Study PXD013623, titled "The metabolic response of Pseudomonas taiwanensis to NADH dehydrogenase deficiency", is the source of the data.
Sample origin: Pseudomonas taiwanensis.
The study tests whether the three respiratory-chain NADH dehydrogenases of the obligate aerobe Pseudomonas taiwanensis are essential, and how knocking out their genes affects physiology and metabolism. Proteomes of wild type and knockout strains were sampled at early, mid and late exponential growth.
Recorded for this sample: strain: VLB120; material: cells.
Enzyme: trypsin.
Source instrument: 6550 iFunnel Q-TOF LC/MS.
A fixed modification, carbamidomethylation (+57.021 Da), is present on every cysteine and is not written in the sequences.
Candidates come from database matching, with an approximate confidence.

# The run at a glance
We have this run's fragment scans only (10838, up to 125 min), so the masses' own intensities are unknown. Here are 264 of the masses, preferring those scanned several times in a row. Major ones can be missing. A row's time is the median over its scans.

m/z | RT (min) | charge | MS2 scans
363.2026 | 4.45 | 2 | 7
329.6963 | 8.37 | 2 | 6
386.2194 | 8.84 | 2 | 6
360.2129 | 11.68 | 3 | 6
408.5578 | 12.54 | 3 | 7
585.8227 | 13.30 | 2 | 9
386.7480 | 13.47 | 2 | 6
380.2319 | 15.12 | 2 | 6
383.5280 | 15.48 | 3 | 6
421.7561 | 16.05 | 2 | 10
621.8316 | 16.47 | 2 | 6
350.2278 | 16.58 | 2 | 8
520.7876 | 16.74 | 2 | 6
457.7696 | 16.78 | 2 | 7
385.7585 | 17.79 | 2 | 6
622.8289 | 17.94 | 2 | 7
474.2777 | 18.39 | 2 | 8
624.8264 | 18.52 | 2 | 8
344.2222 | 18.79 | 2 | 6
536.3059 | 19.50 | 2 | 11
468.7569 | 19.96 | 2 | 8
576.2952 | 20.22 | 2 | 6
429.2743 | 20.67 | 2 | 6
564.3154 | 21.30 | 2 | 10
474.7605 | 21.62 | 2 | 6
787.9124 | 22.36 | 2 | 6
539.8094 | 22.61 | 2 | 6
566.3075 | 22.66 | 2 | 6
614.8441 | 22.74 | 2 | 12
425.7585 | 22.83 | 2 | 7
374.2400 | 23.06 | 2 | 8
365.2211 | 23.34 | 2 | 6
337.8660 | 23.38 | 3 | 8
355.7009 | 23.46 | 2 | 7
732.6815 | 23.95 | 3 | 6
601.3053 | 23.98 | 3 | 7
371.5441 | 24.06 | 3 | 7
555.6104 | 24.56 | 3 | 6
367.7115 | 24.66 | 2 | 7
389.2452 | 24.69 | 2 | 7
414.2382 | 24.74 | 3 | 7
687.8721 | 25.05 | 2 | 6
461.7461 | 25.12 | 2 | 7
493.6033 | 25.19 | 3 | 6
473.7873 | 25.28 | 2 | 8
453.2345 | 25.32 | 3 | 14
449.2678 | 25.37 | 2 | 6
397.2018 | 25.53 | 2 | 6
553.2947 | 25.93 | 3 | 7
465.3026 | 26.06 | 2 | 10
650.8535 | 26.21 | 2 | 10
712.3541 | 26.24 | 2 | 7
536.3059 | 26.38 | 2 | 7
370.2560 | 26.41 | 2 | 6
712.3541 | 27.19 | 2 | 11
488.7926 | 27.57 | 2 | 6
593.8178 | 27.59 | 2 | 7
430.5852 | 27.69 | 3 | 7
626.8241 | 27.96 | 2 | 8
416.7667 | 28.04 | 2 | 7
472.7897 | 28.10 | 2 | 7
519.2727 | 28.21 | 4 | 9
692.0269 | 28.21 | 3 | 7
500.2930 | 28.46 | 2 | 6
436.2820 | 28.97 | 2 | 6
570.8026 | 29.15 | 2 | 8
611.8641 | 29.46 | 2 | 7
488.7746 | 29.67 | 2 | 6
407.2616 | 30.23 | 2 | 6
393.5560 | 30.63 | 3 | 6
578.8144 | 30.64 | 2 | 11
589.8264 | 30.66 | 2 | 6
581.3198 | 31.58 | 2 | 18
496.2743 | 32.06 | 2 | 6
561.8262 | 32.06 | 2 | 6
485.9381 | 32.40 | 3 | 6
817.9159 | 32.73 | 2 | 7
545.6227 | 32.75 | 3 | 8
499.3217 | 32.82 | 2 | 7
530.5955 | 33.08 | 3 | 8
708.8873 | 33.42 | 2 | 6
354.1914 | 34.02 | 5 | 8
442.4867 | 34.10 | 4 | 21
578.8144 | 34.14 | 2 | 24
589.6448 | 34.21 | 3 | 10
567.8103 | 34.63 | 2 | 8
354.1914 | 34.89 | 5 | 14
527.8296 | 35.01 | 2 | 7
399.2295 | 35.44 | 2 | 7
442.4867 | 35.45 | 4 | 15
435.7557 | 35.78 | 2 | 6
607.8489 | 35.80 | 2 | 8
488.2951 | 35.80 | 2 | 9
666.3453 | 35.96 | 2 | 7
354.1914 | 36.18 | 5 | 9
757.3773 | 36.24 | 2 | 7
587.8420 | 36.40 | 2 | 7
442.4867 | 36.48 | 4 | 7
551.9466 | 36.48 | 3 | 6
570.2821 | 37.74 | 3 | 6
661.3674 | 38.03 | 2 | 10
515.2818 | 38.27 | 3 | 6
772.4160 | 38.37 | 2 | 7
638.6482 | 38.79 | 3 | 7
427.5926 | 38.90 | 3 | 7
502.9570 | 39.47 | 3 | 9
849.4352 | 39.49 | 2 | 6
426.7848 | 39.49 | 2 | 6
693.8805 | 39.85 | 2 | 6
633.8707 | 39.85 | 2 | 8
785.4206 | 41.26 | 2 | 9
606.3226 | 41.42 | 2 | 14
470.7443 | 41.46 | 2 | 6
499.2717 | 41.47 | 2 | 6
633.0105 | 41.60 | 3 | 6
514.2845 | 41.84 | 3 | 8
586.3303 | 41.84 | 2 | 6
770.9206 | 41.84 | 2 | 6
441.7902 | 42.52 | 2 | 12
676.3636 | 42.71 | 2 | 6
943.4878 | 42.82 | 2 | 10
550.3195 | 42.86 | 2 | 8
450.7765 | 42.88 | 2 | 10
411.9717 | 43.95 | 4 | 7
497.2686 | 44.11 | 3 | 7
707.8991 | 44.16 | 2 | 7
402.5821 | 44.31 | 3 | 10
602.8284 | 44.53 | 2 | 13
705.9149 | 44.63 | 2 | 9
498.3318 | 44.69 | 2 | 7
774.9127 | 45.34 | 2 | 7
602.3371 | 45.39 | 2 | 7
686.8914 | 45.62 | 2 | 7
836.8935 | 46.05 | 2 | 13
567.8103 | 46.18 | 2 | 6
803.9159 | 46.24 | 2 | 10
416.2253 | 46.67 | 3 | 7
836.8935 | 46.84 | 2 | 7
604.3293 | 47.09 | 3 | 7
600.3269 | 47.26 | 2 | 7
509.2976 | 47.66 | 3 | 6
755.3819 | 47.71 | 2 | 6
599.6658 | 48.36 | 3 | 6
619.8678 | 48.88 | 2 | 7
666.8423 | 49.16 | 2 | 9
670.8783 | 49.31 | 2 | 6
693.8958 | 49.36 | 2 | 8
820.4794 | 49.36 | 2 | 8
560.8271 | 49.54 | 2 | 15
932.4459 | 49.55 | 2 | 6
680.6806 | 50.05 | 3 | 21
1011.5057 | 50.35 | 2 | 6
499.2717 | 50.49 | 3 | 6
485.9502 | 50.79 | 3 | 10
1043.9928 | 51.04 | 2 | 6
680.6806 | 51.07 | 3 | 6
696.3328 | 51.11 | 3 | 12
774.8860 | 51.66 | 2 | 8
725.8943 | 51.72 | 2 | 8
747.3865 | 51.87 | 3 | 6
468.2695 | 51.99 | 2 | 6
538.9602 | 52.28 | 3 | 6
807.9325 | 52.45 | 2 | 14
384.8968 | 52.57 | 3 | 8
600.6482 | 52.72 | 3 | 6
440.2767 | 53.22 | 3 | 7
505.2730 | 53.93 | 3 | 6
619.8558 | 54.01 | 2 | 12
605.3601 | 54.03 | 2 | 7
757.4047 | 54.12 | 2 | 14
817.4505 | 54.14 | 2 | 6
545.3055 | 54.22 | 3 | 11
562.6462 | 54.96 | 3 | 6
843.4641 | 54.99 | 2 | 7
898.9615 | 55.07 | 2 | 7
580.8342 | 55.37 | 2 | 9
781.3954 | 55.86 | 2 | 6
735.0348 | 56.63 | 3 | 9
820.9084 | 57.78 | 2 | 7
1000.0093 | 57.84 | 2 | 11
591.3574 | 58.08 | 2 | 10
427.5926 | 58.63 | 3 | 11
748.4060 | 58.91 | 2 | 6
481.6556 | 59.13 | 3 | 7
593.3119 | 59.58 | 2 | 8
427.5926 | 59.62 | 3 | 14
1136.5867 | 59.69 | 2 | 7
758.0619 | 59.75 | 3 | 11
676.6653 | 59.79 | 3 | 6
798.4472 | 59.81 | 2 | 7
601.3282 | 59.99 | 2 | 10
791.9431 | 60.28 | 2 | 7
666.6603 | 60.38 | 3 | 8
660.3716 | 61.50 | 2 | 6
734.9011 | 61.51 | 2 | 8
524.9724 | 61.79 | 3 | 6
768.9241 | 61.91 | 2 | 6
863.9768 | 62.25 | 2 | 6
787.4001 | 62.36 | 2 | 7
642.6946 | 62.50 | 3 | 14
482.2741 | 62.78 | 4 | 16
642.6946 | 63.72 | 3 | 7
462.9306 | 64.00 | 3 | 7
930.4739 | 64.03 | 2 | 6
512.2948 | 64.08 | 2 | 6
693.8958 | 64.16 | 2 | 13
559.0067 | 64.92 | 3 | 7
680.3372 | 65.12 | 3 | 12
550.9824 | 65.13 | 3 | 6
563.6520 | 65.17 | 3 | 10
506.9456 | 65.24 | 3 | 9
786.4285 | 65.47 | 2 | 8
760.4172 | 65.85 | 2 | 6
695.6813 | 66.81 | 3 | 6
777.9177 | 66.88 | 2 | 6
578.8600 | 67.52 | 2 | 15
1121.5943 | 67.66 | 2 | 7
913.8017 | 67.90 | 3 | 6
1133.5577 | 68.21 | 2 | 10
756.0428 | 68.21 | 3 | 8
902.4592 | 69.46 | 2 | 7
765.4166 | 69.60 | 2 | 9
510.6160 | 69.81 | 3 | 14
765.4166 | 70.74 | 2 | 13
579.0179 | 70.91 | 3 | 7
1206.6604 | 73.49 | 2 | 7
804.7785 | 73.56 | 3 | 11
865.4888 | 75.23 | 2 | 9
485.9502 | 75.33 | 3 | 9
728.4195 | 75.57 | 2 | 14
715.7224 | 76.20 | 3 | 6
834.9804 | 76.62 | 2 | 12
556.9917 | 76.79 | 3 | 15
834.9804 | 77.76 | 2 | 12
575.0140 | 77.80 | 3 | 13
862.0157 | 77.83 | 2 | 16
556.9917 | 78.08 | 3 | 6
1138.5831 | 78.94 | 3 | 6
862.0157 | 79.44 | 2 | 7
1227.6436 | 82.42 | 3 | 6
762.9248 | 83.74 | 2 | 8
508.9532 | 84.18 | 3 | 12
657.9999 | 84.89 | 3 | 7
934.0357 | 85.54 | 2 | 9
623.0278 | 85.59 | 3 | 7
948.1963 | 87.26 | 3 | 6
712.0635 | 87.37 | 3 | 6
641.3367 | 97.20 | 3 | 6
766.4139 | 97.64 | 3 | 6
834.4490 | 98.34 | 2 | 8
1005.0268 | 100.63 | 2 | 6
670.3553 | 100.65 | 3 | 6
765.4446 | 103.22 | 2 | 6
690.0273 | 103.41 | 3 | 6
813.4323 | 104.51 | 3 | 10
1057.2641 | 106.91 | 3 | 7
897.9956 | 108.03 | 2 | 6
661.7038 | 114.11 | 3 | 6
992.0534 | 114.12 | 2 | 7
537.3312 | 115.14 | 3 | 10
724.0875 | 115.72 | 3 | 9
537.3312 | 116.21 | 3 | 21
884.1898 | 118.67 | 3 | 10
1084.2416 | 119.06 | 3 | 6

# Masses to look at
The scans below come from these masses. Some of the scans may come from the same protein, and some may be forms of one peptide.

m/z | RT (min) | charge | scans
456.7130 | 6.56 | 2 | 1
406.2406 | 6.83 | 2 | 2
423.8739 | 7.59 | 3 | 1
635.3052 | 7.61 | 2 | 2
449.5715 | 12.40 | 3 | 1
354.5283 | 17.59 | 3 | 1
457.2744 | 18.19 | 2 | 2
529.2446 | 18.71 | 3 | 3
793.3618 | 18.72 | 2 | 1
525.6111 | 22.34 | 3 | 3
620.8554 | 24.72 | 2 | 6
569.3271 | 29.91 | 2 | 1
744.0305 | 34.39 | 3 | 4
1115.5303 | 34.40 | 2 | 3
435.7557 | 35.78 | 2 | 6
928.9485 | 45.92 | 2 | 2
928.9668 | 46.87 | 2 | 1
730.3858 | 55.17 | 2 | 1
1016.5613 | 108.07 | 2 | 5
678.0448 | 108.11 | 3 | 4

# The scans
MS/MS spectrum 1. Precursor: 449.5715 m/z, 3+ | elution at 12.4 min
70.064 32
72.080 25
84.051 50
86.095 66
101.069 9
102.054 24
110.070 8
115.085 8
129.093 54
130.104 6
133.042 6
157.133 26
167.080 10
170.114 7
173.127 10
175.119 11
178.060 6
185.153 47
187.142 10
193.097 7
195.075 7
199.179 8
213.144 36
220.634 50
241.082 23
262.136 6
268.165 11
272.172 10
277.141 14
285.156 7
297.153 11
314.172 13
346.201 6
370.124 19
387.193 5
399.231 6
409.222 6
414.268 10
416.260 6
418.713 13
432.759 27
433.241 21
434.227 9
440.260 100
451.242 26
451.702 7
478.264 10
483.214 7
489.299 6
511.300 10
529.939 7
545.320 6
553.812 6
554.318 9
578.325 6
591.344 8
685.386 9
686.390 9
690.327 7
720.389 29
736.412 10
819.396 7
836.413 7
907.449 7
Top hit: [Gln->pyro-Glu]-QEELKPQAPAPR
Reliability: 0.99
Protein: Small ribosomal subunit protein uS3 (rpsC, A0A7L9GI69)
Ions assigned:
m/z 440.260: y4
m/z 86.095: imm(L/I)
m/z 220.634: y4^2
m/z 70.064: imm(P)
m/z 432.759: y8^2
m/z 102.054: imm(E)
m/z 241.082: b2
m/z 370.124: b3
m/z 418.713: b7^2
m/z 297.153: b5-H2O^2
m/z 175.119: y1
m/z 736.412: y7
m/z 511.300: y5
m/z 272.172: y2
m/z 483.214: b4
m/z 819.396: b7-NH3
m/z 836.413: b7
m/z 907.449: b8
m/z 553.812: y10^2
m/z 489.299: y9^2

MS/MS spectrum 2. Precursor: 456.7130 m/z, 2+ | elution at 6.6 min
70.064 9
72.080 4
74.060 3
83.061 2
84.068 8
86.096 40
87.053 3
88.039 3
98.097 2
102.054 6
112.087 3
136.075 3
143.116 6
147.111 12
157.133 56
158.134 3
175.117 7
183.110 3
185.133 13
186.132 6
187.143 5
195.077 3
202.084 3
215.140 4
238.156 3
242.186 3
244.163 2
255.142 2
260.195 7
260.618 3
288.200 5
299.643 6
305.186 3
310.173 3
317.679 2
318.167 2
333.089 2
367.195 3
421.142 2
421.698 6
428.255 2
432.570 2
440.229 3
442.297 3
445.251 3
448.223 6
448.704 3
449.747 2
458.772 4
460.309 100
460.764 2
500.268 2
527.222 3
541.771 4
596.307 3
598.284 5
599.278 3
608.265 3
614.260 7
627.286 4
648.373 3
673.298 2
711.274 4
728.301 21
Top hit: ALNSCGYK
Reliability: 0.99
Protein: Small ribosomal subunit protein uS11 (rpsK, A0A7L9GI46)
Ions assigned:
m/z 157.133: a2
m/z 86.096: imm(L/I)
m/z 728.301: y6
m/z 147.111: y1
m/z 614.260: y5
m/z 711.274: y6-NH3
m/z 87.053: imm(N)
m/z 527.222: y4
m/z 310.173: y2
m/z 367.195: y3
m/z 136.075: imm(Y)

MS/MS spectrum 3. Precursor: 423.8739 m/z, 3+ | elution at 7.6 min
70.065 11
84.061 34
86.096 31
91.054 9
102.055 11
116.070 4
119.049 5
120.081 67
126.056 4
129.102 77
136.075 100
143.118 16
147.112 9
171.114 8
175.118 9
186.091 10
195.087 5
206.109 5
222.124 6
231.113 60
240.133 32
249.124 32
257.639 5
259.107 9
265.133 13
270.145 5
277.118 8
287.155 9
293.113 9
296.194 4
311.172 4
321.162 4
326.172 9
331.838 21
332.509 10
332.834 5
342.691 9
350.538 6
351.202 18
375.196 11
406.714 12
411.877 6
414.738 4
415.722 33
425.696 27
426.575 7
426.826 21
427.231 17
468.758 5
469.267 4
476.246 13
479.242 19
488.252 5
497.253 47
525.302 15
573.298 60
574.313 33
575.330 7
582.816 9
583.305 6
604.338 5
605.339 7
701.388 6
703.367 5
Top hit: EFYEKPTAER
Reliability: 0.99
Protein: 30S ribosomal protein S21 (rpsU, A0ABR6VAV8)
Ions assigned:
m/z 136.075: imm(Y)
m/z 120.081: imm(F)
m/z 573.298: y5
m/z 497.253: y8^2
m/z 415.722: y7^2
m/z 249.124: a2
m/z 331.838: y8^3
m/z 351.202: y6^2
m/z 476.246: y4
m/z 406.714: y7-H2O^2
m/z 375.196: y3
m/z 70.065: imm(P)
m/z 102.055: a1
m/z 259.107: b2-H2O
m/z 293.113: int YE
m/z 175.118: y1
m/z 342.691: y6-NH3^2
m/z 287.155: y5^2
m/z 277.118: b2
m/z 701.388: y6
m/z 270.145: int PTA
m/z 488.252: y8-H2O^2

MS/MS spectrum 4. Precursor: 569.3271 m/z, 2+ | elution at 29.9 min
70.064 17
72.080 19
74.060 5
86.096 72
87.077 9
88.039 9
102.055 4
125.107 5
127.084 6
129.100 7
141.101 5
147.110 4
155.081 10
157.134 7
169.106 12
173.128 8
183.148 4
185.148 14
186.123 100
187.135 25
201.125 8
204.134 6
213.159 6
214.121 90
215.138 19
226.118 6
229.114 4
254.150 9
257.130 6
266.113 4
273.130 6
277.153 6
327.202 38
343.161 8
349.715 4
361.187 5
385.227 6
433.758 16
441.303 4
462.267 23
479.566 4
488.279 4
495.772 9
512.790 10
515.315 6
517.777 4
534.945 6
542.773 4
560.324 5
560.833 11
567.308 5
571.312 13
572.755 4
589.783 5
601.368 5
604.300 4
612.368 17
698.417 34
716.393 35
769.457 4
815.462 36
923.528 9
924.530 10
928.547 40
Top hit: LTGPAPLALER
Reliability: 0.90
Protein: Bifunctional protein PyrR (pyrR, A0ABR6V2F1)
Ions assigned:
m/z 86.096: imm(L/I)
m/z 698.417: y6
m/z 462.267: y9^2
m/z 215.138: b2
m/z 70.064: imm(P)
m/z 433.758: y8^2
m/z 924.530: y9 13C
m/z 512.790: y10^2
m/z 923.528: y9
m/z 254.150: b3-H2O
m/z 226.118: int GPA
m/z 385.227: y7^2
m/z 74.060: imm(T)
m/z 560.324: precursor-H2O^2
m/z 601.368: y5
m/z 488.279: y4
m/z 349.715: y6^2
m/z 102.055: imm(E)
m/z 769.457: y7

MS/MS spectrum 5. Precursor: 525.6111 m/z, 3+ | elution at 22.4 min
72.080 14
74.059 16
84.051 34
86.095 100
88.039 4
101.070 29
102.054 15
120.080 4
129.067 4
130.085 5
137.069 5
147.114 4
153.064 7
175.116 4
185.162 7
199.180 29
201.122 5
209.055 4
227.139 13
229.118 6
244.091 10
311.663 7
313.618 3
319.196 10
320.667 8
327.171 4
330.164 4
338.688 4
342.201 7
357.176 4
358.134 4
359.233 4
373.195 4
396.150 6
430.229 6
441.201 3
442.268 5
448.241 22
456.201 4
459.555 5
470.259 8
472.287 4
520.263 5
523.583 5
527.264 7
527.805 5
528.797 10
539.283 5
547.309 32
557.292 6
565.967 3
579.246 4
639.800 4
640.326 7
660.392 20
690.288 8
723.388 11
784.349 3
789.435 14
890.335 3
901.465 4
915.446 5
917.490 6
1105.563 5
Top hit: LIDQSTQEIVETAK
Reliability: 0.98
Protein: Small ribosomal subunit protein uS10 (rpsJ, A0A7L9GJV0)
Ions assigned:
m/z 86.095: imm(L/I)
m/z 547.309: y5
m/z 101.070: imm(Q)
m/z 199.180: a2
m/z 448.241: y4
m/z 660.392: y6
m/z 74.059: y1^2
m/z 102.054: imm(E)
m/z 72.080: imm(V)
m/z 789.435: y7
m/z 319.196: y3
m/z 244.091: int DQ
m/z 470.259: b4
m/z 640.326: b6-H2O
m/z 342.201: b3
m/z 557.292: b5
m/z 430.229: y4-H2O
m/z 917.490: y8
m/z 229.118: int ID
m/z 130.085: y1-NH3
m/z 915.446: b8
m/z 1105.563: y10
m/z 539.283: b5-H2O
m/z 442.268: a4
m/z 201.122: y2-NH3
m/z 88.039: imm(D)
m/z 357.176: int IDQ
m/z 330.164: int VET
m/z 147.114: y1

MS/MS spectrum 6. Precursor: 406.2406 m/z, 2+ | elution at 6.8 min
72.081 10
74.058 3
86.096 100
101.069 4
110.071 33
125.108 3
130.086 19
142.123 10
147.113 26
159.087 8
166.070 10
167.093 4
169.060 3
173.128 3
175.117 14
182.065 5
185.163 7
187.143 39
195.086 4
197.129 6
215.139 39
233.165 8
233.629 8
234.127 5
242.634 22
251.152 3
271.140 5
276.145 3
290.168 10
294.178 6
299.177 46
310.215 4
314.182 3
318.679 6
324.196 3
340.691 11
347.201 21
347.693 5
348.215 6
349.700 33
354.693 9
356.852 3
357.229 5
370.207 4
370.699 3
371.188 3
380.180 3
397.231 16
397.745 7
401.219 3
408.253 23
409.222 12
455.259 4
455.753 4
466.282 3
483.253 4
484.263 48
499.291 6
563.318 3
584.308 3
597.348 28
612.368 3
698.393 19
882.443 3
Top hit: ITIHTAR
Reliability: 0.95
Protein: Small ribosomal subunit protein uS3 (rpsC, A0A7L9GI69)
Ions assigned:
m/z 86.096: imm(L/I)
m/z 484.263: y4
m/z 299.177: y5^2
m/z 215.139: b2
m/z 187.143: a2
m/z 349.700: y6^2
m/z 110.071: imm(H)
m/z 597.348: y5
m/z 242.634: y4^2
m/z 347.201: y3
m/z 698.393: y6
m/z 175.117: y1
m/z 290.168: y5-H2O^2
m/z 233.629: y4-H2O^2
m/z 197.129: b2-H2O
m/z 310.215: b3-H2O
m/z 251.152: int IH

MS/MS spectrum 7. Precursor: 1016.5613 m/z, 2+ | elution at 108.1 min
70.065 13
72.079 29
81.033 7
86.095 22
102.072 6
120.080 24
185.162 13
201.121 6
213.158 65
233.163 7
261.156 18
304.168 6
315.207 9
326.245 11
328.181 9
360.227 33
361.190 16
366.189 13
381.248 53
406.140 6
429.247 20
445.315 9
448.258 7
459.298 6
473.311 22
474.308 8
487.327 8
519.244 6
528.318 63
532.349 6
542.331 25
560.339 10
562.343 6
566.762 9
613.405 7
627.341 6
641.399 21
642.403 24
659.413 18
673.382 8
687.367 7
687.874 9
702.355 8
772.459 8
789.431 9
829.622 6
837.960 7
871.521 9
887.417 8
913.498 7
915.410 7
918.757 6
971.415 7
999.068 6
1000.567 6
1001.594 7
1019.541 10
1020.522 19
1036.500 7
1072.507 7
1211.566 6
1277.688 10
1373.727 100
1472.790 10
Top hit: VLFISVPFEEVVGEILNK
Reliability: 0.99
Protein: tRNA sulfurtransferase (thiI, A0A7L9GMA6)
Ions assigned:
m/z 1373.727: y12
m/z 213.158: b2
m/z 360.227: b3
m/z 72.079: imm(V)
m/z 542.331: b5-H2O
m/z 120.080: imm(F)
m/z 473.311: b4
m/z 86.095: imm(L/I)
m/z 641.399: b6-H2O
m/z 261.156: y2
m/z 659.413: b6
m/z 70.065: imm(P)
m/z 185.162: a2
m/z 560.339: b5
m/z 1472.790: y13
m/z 445.315: a4
m/z 871.521: y8
m/z 687.874: y12^2 13C
m/z 772.459: y7
m/z 487.327: y4
m/z 673.382: y6
m/z 687.367: y12^2
m/z 201.121: int IS
m/z 532.349: a5
m/z 1000.567: y9

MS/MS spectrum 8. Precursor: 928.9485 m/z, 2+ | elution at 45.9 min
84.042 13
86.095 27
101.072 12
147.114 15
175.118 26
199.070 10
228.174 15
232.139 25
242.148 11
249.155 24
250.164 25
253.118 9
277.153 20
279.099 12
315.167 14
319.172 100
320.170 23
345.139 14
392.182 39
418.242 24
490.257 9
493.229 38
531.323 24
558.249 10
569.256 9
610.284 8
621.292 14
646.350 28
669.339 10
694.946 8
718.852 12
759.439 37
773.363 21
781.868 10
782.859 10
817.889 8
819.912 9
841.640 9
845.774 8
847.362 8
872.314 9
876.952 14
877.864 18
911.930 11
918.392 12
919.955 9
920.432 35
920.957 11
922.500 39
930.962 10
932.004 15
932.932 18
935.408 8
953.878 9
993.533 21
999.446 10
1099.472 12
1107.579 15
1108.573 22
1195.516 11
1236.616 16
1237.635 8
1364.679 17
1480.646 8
Top hit: LYDTQENAYLDLVSGR
Reliability: 0.99
Protein: ABC transporter substrate-binding protein (HU747_16110, A0ABR6VAF4)
Ions assigned:
m/z 319.172: y3
m/z 392.182: b3
m/z 922.500: y8
m/z 493.229: b4
m/z 759.439: y7
m/z 920.432: precursor-NH3^2
m/z 646.350: y6
m/z 86.095: imm(L/I)
m/z 175.118: y1
m/z 232.139: y2
m/z 418.242: y4
m/z 531.323: y5
m/z 993.533: y9
m/z 277.153: b2
m/z 1364.679: y12
m/z 1236.616: y11
m/z 1107.579: y10
m/z 345.139: int DTQ
m/z 621.292: b5
m/z 101.072: imm(Q)
m/z 279.099: int YD
m/z 918.392: b8-NH3
m/z 781.868: y14-H2O^2
m/z 919.955: precursor-H2O^2
m/z 935.408: b8

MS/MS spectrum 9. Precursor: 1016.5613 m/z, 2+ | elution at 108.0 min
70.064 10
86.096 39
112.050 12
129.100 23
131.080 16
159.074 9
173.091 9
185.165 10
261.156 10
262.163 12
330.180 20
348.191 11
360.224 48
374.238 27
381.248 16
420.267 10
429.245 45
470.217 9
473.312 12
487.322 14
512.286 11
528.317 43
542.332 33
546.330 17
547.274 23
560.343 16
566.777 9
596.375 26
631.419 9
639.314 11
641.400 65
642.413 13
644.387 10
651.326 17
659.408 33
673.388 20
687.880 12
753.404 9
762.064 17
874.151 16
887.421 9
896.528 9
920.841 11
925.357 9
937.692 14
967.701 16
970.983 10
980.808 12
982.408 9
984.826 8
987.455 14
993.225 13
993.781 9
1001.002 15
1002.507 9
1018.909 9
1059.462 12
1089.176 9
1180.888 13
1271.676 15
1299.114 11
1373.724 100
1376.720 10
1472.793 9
The same precursor as scan 7 and at about the same time. The peaks in common include that scan's b4, b5, b6, y2, y4, y6, y12 and y13.
Top hit: VLFISVPFEEVVGEILNK
Reliability: 0.90
Protein: tRNA sulfurtransferase (thiI, A0A7L9GMA6)
Ions assigned:
m/z 1373.724: y12
m/z 641.400: b6-H2O
m/z 360.224: b3
m/z 86.096: imm(L/I)
m/z 542.332: b5-H2O
m/z 659.408: b6
m/z 374.238: y3
m/z 129.100: y1-H2O
m/z 330.180: int FIS-H2O
m/z 673.388: y6
m/z 560.343: b5
m/z 487.322: y4
m/z 473.312: b4
m/z 348.191: int FIS
m/z 70.064: imm(P)
m/z 185.165: a2
m/z 261.156: y2
m/z 1472.793: y13
m/z 631.419: a6

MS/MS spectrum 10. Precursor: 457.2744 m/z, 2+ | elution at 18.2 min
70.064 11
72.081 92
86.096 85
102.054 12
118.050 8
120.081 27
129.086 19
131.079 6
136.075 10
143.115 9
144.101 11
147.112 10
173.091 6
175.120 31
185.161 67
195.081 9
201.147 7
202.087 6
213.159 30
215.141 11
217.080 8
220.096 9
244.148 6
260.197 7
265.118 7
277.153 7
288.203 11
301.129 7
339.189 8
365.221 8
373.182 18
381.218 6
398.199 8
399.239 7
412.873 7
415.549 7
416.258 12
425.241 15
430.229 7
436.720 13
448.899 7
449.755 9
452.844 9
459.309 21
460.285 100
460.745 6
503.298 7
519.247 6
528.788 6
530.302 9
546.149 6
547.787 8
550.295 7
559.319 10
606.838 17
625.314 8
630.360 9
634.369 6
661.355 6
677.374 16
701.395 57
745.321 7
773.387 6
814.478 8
Top hit: VLAENLVR
Reliability: 0.50
Could also be: VLAENVLR, 0.10
Protein: aconitate hydratase (acnD, A0ABR6V8L4), if the peptide is right
Ions assigned, taking the likeliest candidate:
m/z 72.081: imm(V)
m/z 86.096: imm(L/I)
m/z 701.395: y6
m/z 175.120: y1
m/z 213.159: b2
m/z 102.054: imm(E)
m/z 630.360: y5
m/z 814.478: y7

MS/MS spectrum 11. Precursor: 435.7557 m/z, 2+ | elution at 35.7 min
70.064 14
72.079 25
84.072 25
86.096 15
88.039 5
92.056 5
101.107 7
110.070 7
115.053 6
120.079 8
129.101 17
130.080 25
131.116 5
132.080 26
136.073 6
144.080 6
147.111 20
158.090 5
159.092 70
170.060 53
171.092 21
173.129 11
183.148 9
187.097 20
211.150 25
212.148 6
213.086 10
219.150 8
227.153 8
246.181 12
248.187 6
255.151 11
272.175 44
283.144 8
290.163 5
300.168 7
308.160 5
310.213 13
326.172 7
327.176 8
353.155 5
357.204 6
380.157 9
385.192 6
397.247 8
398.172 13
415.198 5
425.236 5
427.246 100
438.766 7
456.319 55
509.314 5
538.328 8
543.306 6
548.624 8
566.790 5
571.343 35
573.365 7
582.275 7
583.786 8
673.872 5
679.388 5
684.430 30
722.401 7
Top hit: none found

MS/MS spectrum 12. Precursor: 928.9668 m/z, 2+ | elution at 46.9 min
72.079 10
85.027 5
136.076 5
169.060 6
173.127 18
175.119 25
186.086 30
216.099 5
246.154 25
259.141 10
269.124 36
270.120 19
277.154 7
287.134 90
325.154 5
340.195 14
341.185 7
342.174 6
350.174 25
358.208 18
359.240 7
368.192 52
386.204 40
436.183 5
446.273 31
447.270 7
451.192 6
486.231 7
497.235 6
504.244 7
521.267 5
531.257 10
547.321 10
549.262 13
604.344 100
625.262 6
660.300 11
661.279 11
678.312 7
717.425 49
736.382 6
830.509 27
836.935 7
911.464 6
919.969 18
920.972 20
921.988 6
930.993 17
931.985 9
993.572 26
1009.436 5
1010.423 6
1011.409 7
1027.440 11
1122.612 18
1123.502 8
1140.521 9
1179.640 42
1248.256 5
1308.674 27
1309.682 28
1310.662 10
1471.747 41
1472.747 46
Top hit: not identified

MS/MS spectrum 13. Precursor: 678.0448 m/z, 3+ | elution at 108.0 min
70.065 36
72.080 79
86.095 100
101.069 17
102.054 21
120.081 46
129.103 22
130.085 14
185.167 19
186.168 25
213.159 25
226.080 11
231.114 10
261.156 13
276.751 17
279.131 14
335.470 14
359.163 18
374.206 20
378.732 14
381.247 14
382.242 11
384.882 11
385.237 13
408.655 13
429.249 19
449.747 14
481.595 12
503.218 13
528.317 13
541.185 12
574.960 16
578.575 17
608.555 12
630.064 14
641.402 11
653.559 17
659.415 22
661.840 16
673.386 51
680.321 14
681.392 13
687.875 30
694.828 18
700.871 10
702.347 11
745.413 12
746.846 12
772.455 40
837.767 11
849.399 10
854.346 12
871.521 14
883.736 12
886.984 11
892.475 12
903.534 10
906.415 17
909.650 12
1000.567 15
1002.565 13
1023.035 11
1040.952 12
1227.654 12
The same neutral mass as scan 7, at another charge and at about the same time. Recurring here: that scan's b2, b6, y2, y6, y7, y8 and y9.
Top hit: VLFISVPFEEVVGEILNK
Reliability: 0.90
Protein: tRNA sulfurtransferase (thiI, A0A7L9GMA6)
Ions assigned:
m/z 86.095: imm(L/I)
m/z 72.080: imm(V)
m/z 673.386: y6
m/z 120.081: imm(F)
m/z 772.455: y7
m/z 70.065: imm(P)
m/z 213.159: b2
m/z 129.103: y1-H2O
m/z 659.415: b6
m/z 102.054: imm(E)
m/z 185.167: a2
m/z 1000.567: y9
m/z 130.085: y1-NH3
m/z 871.521: y8
m/z 261.156: y2
m/z 641.402: b6-H2O
m/z 903.534: b8

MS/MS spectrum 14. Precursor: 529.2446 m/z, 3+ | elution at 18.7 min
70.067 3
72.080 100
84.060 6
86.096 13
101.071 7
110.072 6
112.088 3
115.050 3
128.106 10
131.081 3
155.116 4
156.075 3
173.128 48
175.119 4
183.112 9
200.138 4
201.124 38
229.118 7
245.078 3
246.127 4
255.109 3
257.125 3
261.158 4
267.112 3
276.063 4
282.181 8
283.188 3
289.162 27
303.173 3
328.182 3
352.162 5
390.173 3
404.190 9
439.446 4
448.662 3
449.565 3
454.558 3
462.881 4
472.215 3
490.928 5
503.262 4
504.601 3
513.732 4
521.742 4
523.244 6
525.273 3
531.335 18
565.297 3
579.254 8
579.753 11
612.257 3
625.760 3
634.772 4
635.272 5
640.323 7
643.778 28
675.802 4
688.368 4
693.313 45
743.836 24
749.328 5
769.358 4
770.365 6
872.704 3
Top hit: VTVEDCLEHVDNR
Reliability: 0.99
Protein: DNA-directed RNA polymerase subunit omega (rpoZ, A0A7L9GJV2)
Ions assigned:
m/z 72.080: imm(V)
m/z 173.128: a2
m/z 693.313: y11^2
m/z 201.124: b2
m/z 643.778: y10^2
m/z 289.162: y2
m/z 743.836: y12^2
m/z 86.096: imm(L/I)
m/z 579.753: y9^2 13C
m/z 183.112: b2-H2O
m/z 404.190: y3
m/z 579.254: y9^2
m/z 282.181: b3-H2O
m/z 229.118: int VE
m/z 640.323: y5
m/z 110.072: imm(H)
m/z 523.244: precursor-H2O^3
m/z 635.272: y10-NH3^2
m/z 352.162: int HVD
m/z 769.358: y6
m/z 276.063: int DC
m/z 175.119: y1
m/z 521.742: y8^2
m/z 503.262: y4
m/z 634.772: y10-H2O^2
m/z 112.088: imm(R-NH3)
m/z 245.078: int ED
m/z 267.112: int EH

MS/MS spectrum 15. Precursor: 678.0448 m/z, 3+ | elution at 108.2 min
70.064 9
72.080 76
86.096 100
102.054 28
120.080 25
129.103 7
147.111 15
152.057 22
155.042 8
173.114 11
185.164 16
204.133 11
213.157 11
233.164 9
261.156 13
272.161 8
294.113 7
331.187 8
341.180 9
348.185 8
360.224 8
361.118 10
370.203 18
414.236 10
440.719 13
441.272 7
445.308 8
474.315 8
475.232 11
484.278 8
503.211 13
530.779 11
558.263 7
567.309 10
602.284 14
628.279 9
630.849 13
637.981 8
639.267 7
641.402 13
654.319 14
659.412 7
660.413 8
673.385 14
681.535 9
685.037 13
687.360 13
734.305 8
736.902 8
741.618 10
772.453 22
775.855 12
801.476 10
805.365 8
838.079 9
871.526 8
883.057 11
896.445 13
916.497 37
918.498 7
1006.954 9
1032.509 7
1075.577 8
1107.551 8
Same precursor as scan 13 and at about the same time. Shared peaks include that scan's b2, b6, y2, y6, y7 and y8.
Top hit: VLFISVPFEEVVGEILNK
Reliability: 0.99
Protein: tRNA sulfurtransferase (thiI, A0A7L9GMA6)
Ions assigned:
m/z 86.096: imm(L/I)
m/z 72.080: imm(V)
m/z 102.054: imm(E)
m/z 120.080: imm(F)
m/z 772.453: y7
m/z 185.164: a2
m/z 147.111: y1
m/z 673.385: y6
m/z 641.402: b6-H2O
m/z 503.211: int PFEE
m/z 261.156: y2
m/z 687.360: y12^2
m/z 213.157: b2
m/z 70.064: imm(P)
m/z 871.526: y8
m/z 736.902: y13^2
m/z 360.224: b3
m/z 129.103: y1-H2O
m/z 659.412: b6

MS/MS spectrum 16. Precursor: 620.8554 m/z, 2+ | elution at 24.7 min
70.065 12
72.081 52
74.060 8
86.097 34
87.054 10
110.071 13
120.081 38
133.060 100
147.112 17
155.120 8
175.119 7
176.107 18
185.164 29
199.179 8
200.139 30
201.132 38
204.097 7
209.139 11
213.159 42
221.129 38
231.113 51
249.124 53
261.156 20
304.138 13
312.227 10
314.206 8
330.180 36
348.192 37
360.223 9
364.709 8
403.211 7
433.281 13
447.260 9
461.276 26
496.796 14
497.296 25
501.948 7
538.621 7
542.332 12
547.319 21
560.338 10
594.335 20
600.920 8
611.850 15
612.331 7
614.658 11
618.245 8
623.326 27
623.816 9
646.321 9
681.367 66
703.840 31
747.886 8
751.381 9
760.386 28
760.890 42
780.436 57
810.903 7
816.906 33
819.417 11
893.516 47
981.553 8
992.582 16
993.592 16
Top hit: FTVLVSPHVNK
Reliability: 0.99
Protein: Small ribosomal subunit protein uS10 (rpsJ, A0A7L9GJV0)
Ions assigned:
m/z 681.367: y6
m/z 780.436: y7
m/z 249.124: b2
m/z 72.081: imm(V)
m/z 231.113: b2-H2O
m/z 893.516: y8
m/z 213.159: int VL
m/z 120.081: imm(F)
m/z 221.129: a2
m/z 348.192: b3
m/z 330.180: b3-H2O
m/z 86.097: imm(L/I)
m/z 185.164: int VL-CO
m/z 461.276: b4
m/z 547.319: y10^2
m/z 261.156: y2
m/z 594.335: y5
m/z 147.112: y1
m/z 993.592: y9 13C
m/z 992.582: y9
m/z 611.850: precursor-H2O^2
m/z 496.796: y9^2
m/z 433.281: a4
m/z 110.071: imm(H)
m/z 70.065: imm(P)
m/z 542.332: b5-H2O
m/z 87.054: imm(N)
m/z 560.338: b5
m/z 312.227: int VLV
m/z 360.223: y3
m/z 447.260: y8^2
m/z 74.060: imm(T)
m/z 314.206: int TVL
m/z 612.331: precursor-NH3^2

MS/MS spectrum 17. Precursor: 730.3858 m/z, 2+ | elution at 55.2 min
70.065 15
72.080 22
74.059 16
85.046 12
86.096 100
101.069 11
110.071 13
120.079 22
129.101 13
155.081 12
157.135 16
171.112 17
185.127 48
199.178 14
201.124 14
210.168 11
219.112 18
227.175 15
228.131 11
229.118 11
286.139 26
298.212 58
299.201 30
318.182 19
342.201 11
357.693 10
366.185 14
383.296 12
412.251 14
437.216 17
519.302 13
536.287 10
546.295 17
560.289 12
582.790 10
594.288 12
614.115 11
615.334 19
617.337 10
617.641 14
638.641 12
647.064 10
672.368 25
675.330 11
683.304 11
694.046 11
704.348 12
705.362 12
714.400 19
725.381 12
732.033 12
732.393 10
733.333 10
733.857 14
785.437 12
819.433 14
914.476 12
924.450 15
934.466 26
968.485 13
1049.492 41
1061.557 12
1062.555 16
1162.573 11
Top hit: AILIDDFPIASER
Reliability: 0.99
Protein: tRNA/tmRNA (uracil-C(5))-methyltransferase (trmA, A0ABR6VB53)
Ions assigned:
m/z 86.096: imm(L/I)
m/z 298.212: b3
m/z 185.127: b2
m/z 1049.492: y9
m/z 934.466: y8
m/z 672.368: y6
m/z 120.079: imm(F)
m/z 157.135: a2
m/z 70.065: imm(P)
m/z 819.433: y7
m/z 1162.573: y10
m/z 342.201: int LID

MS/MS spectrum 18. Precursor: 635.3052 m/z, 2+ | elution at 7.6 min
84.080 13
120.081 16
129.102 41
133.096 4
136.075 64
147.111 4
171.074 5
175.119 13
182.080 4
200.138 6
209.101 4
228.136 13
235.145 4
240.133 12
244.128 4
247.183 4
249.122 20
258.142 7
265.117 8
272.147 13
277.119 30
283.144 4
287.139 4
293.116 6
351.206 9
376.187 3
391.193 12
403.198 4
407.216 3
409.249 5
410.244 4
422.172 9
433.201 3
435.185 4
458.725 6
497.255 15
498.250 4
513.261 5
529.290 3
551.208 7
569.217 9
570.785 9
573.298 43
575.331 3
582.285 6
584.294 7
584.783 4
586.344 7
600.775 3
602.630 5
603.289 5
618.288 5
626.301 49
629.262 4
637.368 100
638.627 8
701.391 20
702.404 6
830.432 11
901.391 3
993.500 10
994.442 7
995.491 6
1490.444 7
The same neutral mass as scan 3, at another charge and at about the same time. The peaks in common include that scan's b2, y1, y5, y6, y6^2 and y8^2.
Top hit: EFYEKPTAER
Reliability: 0.99
Protein: 30S ribosomal protein S21 (rpsU, A0ABR6VAV8)
Ions assigned:
m/z 136.075: imm(Y)
m/z 626.301: precursor-H2O^2
m/z 573.298: y5
m/z 277.119: b2
m/z 249.122: a2
m/z 701.391: y6
m/z 120.081: imm(F)
m/z 497.255: y8^2
m/z 84.080: imm(K-NH3)
m/z 175.119: y1
m/z 830.432: y7
m/z 993.500: y8
m/z 351.206: y6^2
m/z 422.172: b3-H2O
m/z 570.785: y9^2
m/z 569.217: b4
m/z 551.208: b4-H2O
m/z 287.139: y2-NH3
m/z 407.216: y7-NH3^2

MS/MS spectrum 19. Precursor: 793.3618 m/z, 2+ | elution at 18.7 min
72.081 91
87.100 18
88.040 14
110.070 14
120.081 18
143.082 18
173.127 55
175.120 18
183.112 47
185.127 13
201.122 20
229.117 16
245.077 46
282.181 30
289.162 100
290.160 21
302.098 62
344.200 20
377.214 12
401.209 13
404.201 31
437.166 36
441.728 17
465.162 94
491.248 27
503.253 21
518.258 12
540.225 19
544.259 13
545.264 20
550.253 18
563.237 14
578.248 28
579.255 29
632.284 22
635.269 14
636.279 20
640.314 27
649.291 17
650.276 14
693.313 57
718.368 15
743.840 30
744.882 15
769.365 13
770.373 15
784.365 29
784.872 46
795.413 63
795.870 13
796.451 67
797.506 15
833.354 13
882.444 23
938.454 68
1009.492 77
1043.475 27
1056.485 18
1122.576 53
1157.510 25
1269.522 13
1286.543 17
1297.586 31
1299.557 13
The same neutral mass as scan 14, in a different charge state and at about the same time. The peaks in common include scan 14's y1, y2, y4, y5, y6, y9^2, y11^2 and y12^2.
Top hit: VTVEDCLEHVDNR
Reliability: 0.99
Protein: DNA-directed RNA polymerase subunit omega (rpoZ, A0A7L9GJV2)
Ions assigned:
m/z 289.162: y2
m/z 72.081: imm(V)
m/z 693.313: y11^2
m/z 173.127: a2
m/z 183.112: b2-H2O
m/z 784.872: precursor-H2O^2 13C
m/z 1297.586: b11
m/z 743.840: y12^2
m/z 282.181: b3-H2O
m/z 784.365: precursor-H2O^2
m/z 579.255: y9^2
m/z 640.314: y5
m/z 1157.510: y9
m/z 882.444: y7
m/z 503.253: y4
m/z 201.122: b2
m/z 540.225: int CLEH
m/z 175.120: y1
m/z 649.291: b11^2
m/z 1286.543: y10
m/z 441.728: y7^2
m/z 635.269: y10-NH3^2
m/z 110.070: imm(H)
m/z 88.040: imm(D)
m/z 1269.522: y10-NH3
m/z 769.365: y6
m/z 544.259: b5

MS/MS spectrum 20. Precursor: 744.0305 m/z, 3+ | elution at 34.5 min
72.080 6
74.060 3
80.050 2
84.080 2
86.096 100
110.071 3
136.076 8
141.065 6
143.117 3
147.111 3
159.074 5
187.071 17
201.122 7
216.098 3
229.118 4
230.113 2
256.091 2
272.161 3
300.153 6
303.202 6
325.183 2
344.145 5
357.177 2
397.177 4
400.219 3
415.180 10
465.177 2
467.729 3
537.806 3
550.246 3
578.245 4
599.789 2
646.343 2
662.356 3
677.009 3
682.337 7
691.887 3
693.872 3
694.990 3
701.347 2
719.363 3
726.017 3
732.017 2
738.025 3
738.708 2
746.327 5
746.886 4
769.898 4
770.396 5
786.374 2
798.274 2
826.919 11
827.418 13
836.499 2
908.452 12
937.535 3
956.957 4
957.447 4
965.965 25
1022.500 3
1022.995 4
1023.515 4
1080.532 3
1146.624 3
Top hit: ADIDYNTYEAHTTYGVIGVK
Reliability: 0.90
Protein: Small ribosomal subunit protein uS3 (rpsC, A0A7L9GI69)
Ions assigned:
m/z 86.096: imm(L/I)
m/z 965.965: y17^2
m/z 187.071: b2
m/z 827.418: y15^2 13C
m/z 908.452: y16^2
m/z 826.919: y15^2
m/z 415.180: b4
m/z 136.076: imm(Y)
m/z 201.122: int DI-CO
m/z 303.202: y3
m/z 300.153: b3
m/z 72.080: imm(V)
m/z 159.074: a2
m/z 770.396: y14^2 13C
m/z 344.145: int DID
m/z 769.898: y14^2
m/z 1022.995: y18^2 13C
m/z 578.245: b5
m/z 956.957: y17-H2O^2
m/z 397.177: b4-H2O
m/z 229.118: int DI
m/z 957.447: y17-NH3^2
m/z 147.111: y1
m/z 537.806: y10^2
m/z 937.535: y9
m/z 719.363: y13^2
m/z 110.071: imm(H)
m/z 1022.500: y18^2
m/z 74.060: y1^2
m/z 216.098: int NT
m/z 738.025: precursor-H2O^3
m/z 272.161: a3
m/z 84.080: imm(K-NH3)
m/z 836.499: y8

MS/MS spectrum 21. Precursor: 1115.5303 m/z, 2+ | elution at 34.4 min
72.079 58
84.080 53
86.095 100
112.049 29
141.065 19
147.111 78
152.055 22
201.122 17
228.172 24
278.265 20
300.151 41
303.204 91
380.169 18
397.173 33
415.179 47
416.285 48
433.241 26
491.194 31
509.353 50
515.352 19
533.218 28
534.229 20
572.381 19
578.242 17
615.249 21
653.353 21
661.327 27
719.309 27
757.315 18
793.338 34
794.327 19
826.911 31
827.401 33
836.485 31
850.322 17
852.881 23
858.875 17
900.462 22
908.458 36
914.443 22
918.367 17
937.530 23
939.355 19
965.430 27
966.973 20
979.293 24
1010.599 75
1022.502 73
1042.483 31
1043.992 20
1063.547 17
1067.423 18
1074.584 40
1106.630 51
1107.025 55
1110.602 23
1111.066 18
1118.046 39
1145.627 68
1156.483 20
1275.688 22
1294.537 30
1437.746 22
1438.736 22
Same neutral mass as scan 20, at another charge and at about the same time. Shared peaks include that scan's b5, y1, y3, y8, y9, y15^2, y16^2 and y18^2.
Top hit: ADIDYNTYEAHTTYGVIGVK
Reliability: 0.99
Protein: Small ribosomal subunit protein uS3 (rpsC, A0A7L9GI69)
Ions assigned:
m/z 86.095: imm(L/I)
m/z 303.204: y3
m/z 147.111: y1
m/z 1022.502: y18^2
m/z 1145.627: y11
m/z 72.079: imm(V)
m/z 1107.025: precursor-NH3^2
m/z 84.080: imm(K-NH3)
m/z 416.285: y4
m/z 415.179: b4
m/z 300.151: b3
m/z 1074.584: y10
m/z 908.458: y16^2
m/z 793.338: b7
m/z 397.173: b4-H2O
m/z 826.911: y15^2
m/z 836.485: y8
m/z 1042.483: b19^2
m/z 433.241: int YGVI
m/z 228.172: y2-H2O
m/z 937.530: y9
m/z 1437.746: y13
m/z 1156.483: b10
m/z 515.352: y5
m/z 939.355: b8-NH3
m/z 572.381: y6
m/z 1067.423: b9-H2O
m/z 578.242: b5

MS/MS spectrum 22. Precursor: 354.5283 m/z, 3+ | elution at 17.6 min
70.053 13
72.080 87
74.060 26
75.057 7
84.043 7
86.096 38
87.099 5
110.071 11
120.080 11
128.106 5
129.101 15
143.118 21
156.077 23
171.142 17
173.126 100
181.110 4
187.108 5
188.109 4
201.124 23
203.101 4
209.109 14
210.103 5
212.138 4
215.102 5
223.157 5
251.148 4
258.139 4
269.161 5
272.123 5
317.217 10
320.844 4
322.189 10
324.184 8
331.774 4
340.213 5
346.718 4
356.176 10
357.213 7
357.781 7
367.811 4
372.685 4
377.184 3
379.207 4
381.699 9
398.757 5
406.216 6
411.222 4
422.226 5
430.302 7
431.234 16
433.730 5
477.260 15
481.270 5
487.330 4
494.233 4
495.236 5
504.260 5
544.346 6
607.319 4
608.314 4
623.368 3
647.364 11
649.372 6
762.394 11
Top hit: TVVDGIAHIH
Reliability: 0.99
Protein: Small ribosomal subunit protein uS11 (rpsK, A0A7L9GI46)
Ions assigned:
m/z 173.126: a2
m/z 72.080: imm(V)
m/z 86.096: imm(L/I)
m/z 74.060: a1
m/z 201.124: b2
m/z 156.077: y1
m/z 431.234: y8^2
m/z 477.260: y4
m/z 762.394: y7
m/z 110.071: imm(H)
m/z 647.364: y6
m/z 322.189: int IAH
m/z 381.699: y7^2
m/z 324.184: y6^2
m/z 269.161: y2
m/z 87.099: imm(L/I) 13C
m/z 422.226: y8-H2O^2
m/z 272.123: int VDG
m/z 187.108: int VD-CO
m/z 215.102: int VD
m/z 379.207: int GIAH

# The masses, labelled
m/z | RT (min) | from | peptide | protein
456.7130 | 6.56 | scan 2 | ALNSCGYK | rpsK
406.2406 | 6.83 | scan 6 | ITIHTAR | rpsC
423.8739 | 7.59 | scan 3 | EFYEKPTAER | rpsU
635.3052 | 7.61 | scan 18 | EFYEKPTAER | rpsU
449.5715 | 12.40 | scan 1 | [Gln->pyro-Glu]-QEELKPQAPAPR | rpsC
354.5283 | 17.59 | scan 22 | TVVDGIAHIH | rpsK
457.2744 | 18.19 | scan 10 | VLAENLVR (only a guess) | acnD, if the peptide is right
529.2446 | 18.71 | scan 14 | VTVEDCLEHVDNR | rpoZ
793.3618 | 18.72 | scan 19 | VTVEDCLEHVDNR | rpoZ
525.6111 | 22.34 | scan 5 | LIDQSTQEIVETAK | rpsJ
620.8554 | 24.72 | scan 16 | FTVLVSPHVNK | rpsJ
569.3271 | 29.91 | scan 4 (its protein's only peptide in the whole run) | LTGPAPLALER | pyrR (rests on one peptide)
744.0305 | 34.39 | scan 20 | ADIDYNTYEAHTTYGVIGVK | rpsC
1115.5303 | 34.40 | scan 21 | ADIDYNTYEAHTTYGVIGVK | rpsC
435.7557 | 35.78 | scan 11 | unknown | -
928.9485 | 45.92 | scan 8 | LYDTQENAYLDLVSGR | ABC transporter substrate-binding protein (A0ABR6VAF4)
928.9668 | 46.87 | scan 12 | unknown | -
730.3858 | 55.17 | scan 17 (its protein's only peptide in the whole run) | AILIDDFPIASER | trmA (rests on one peptide)
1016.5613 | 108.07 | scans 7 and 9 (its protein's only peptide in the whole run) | VLFISVPFEEVVGEILNK | thiI (rests on one peptide)
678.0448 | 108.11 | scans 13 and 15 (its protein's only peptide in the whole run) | VLFISVPFEEVVGEILNK | thiI (rests on one peptide)

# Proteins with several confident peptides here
- Scans 1, 6, 20 and 21: 3 peptides of Small ribosomal subunit protein uS3 (rpsC, A0A7L9GI69). These scans cover residues 66-72, 180-199 and 212-223 of its 228 residues.
- Scans 2 and 22: 2 peptides of Small ribosomal subunit protein uS11 (rpsK, A0A7L9GI46). These scans cover residues 15-24 and 99-106 of its 129 residues.
- Scans 5 and 16: 2 peptides of Small ribosomal subunit protein uS10 (rpsJ, A0A7L9GJV0). These scans cover residues 17-30 and 49-59 of its 103 residues.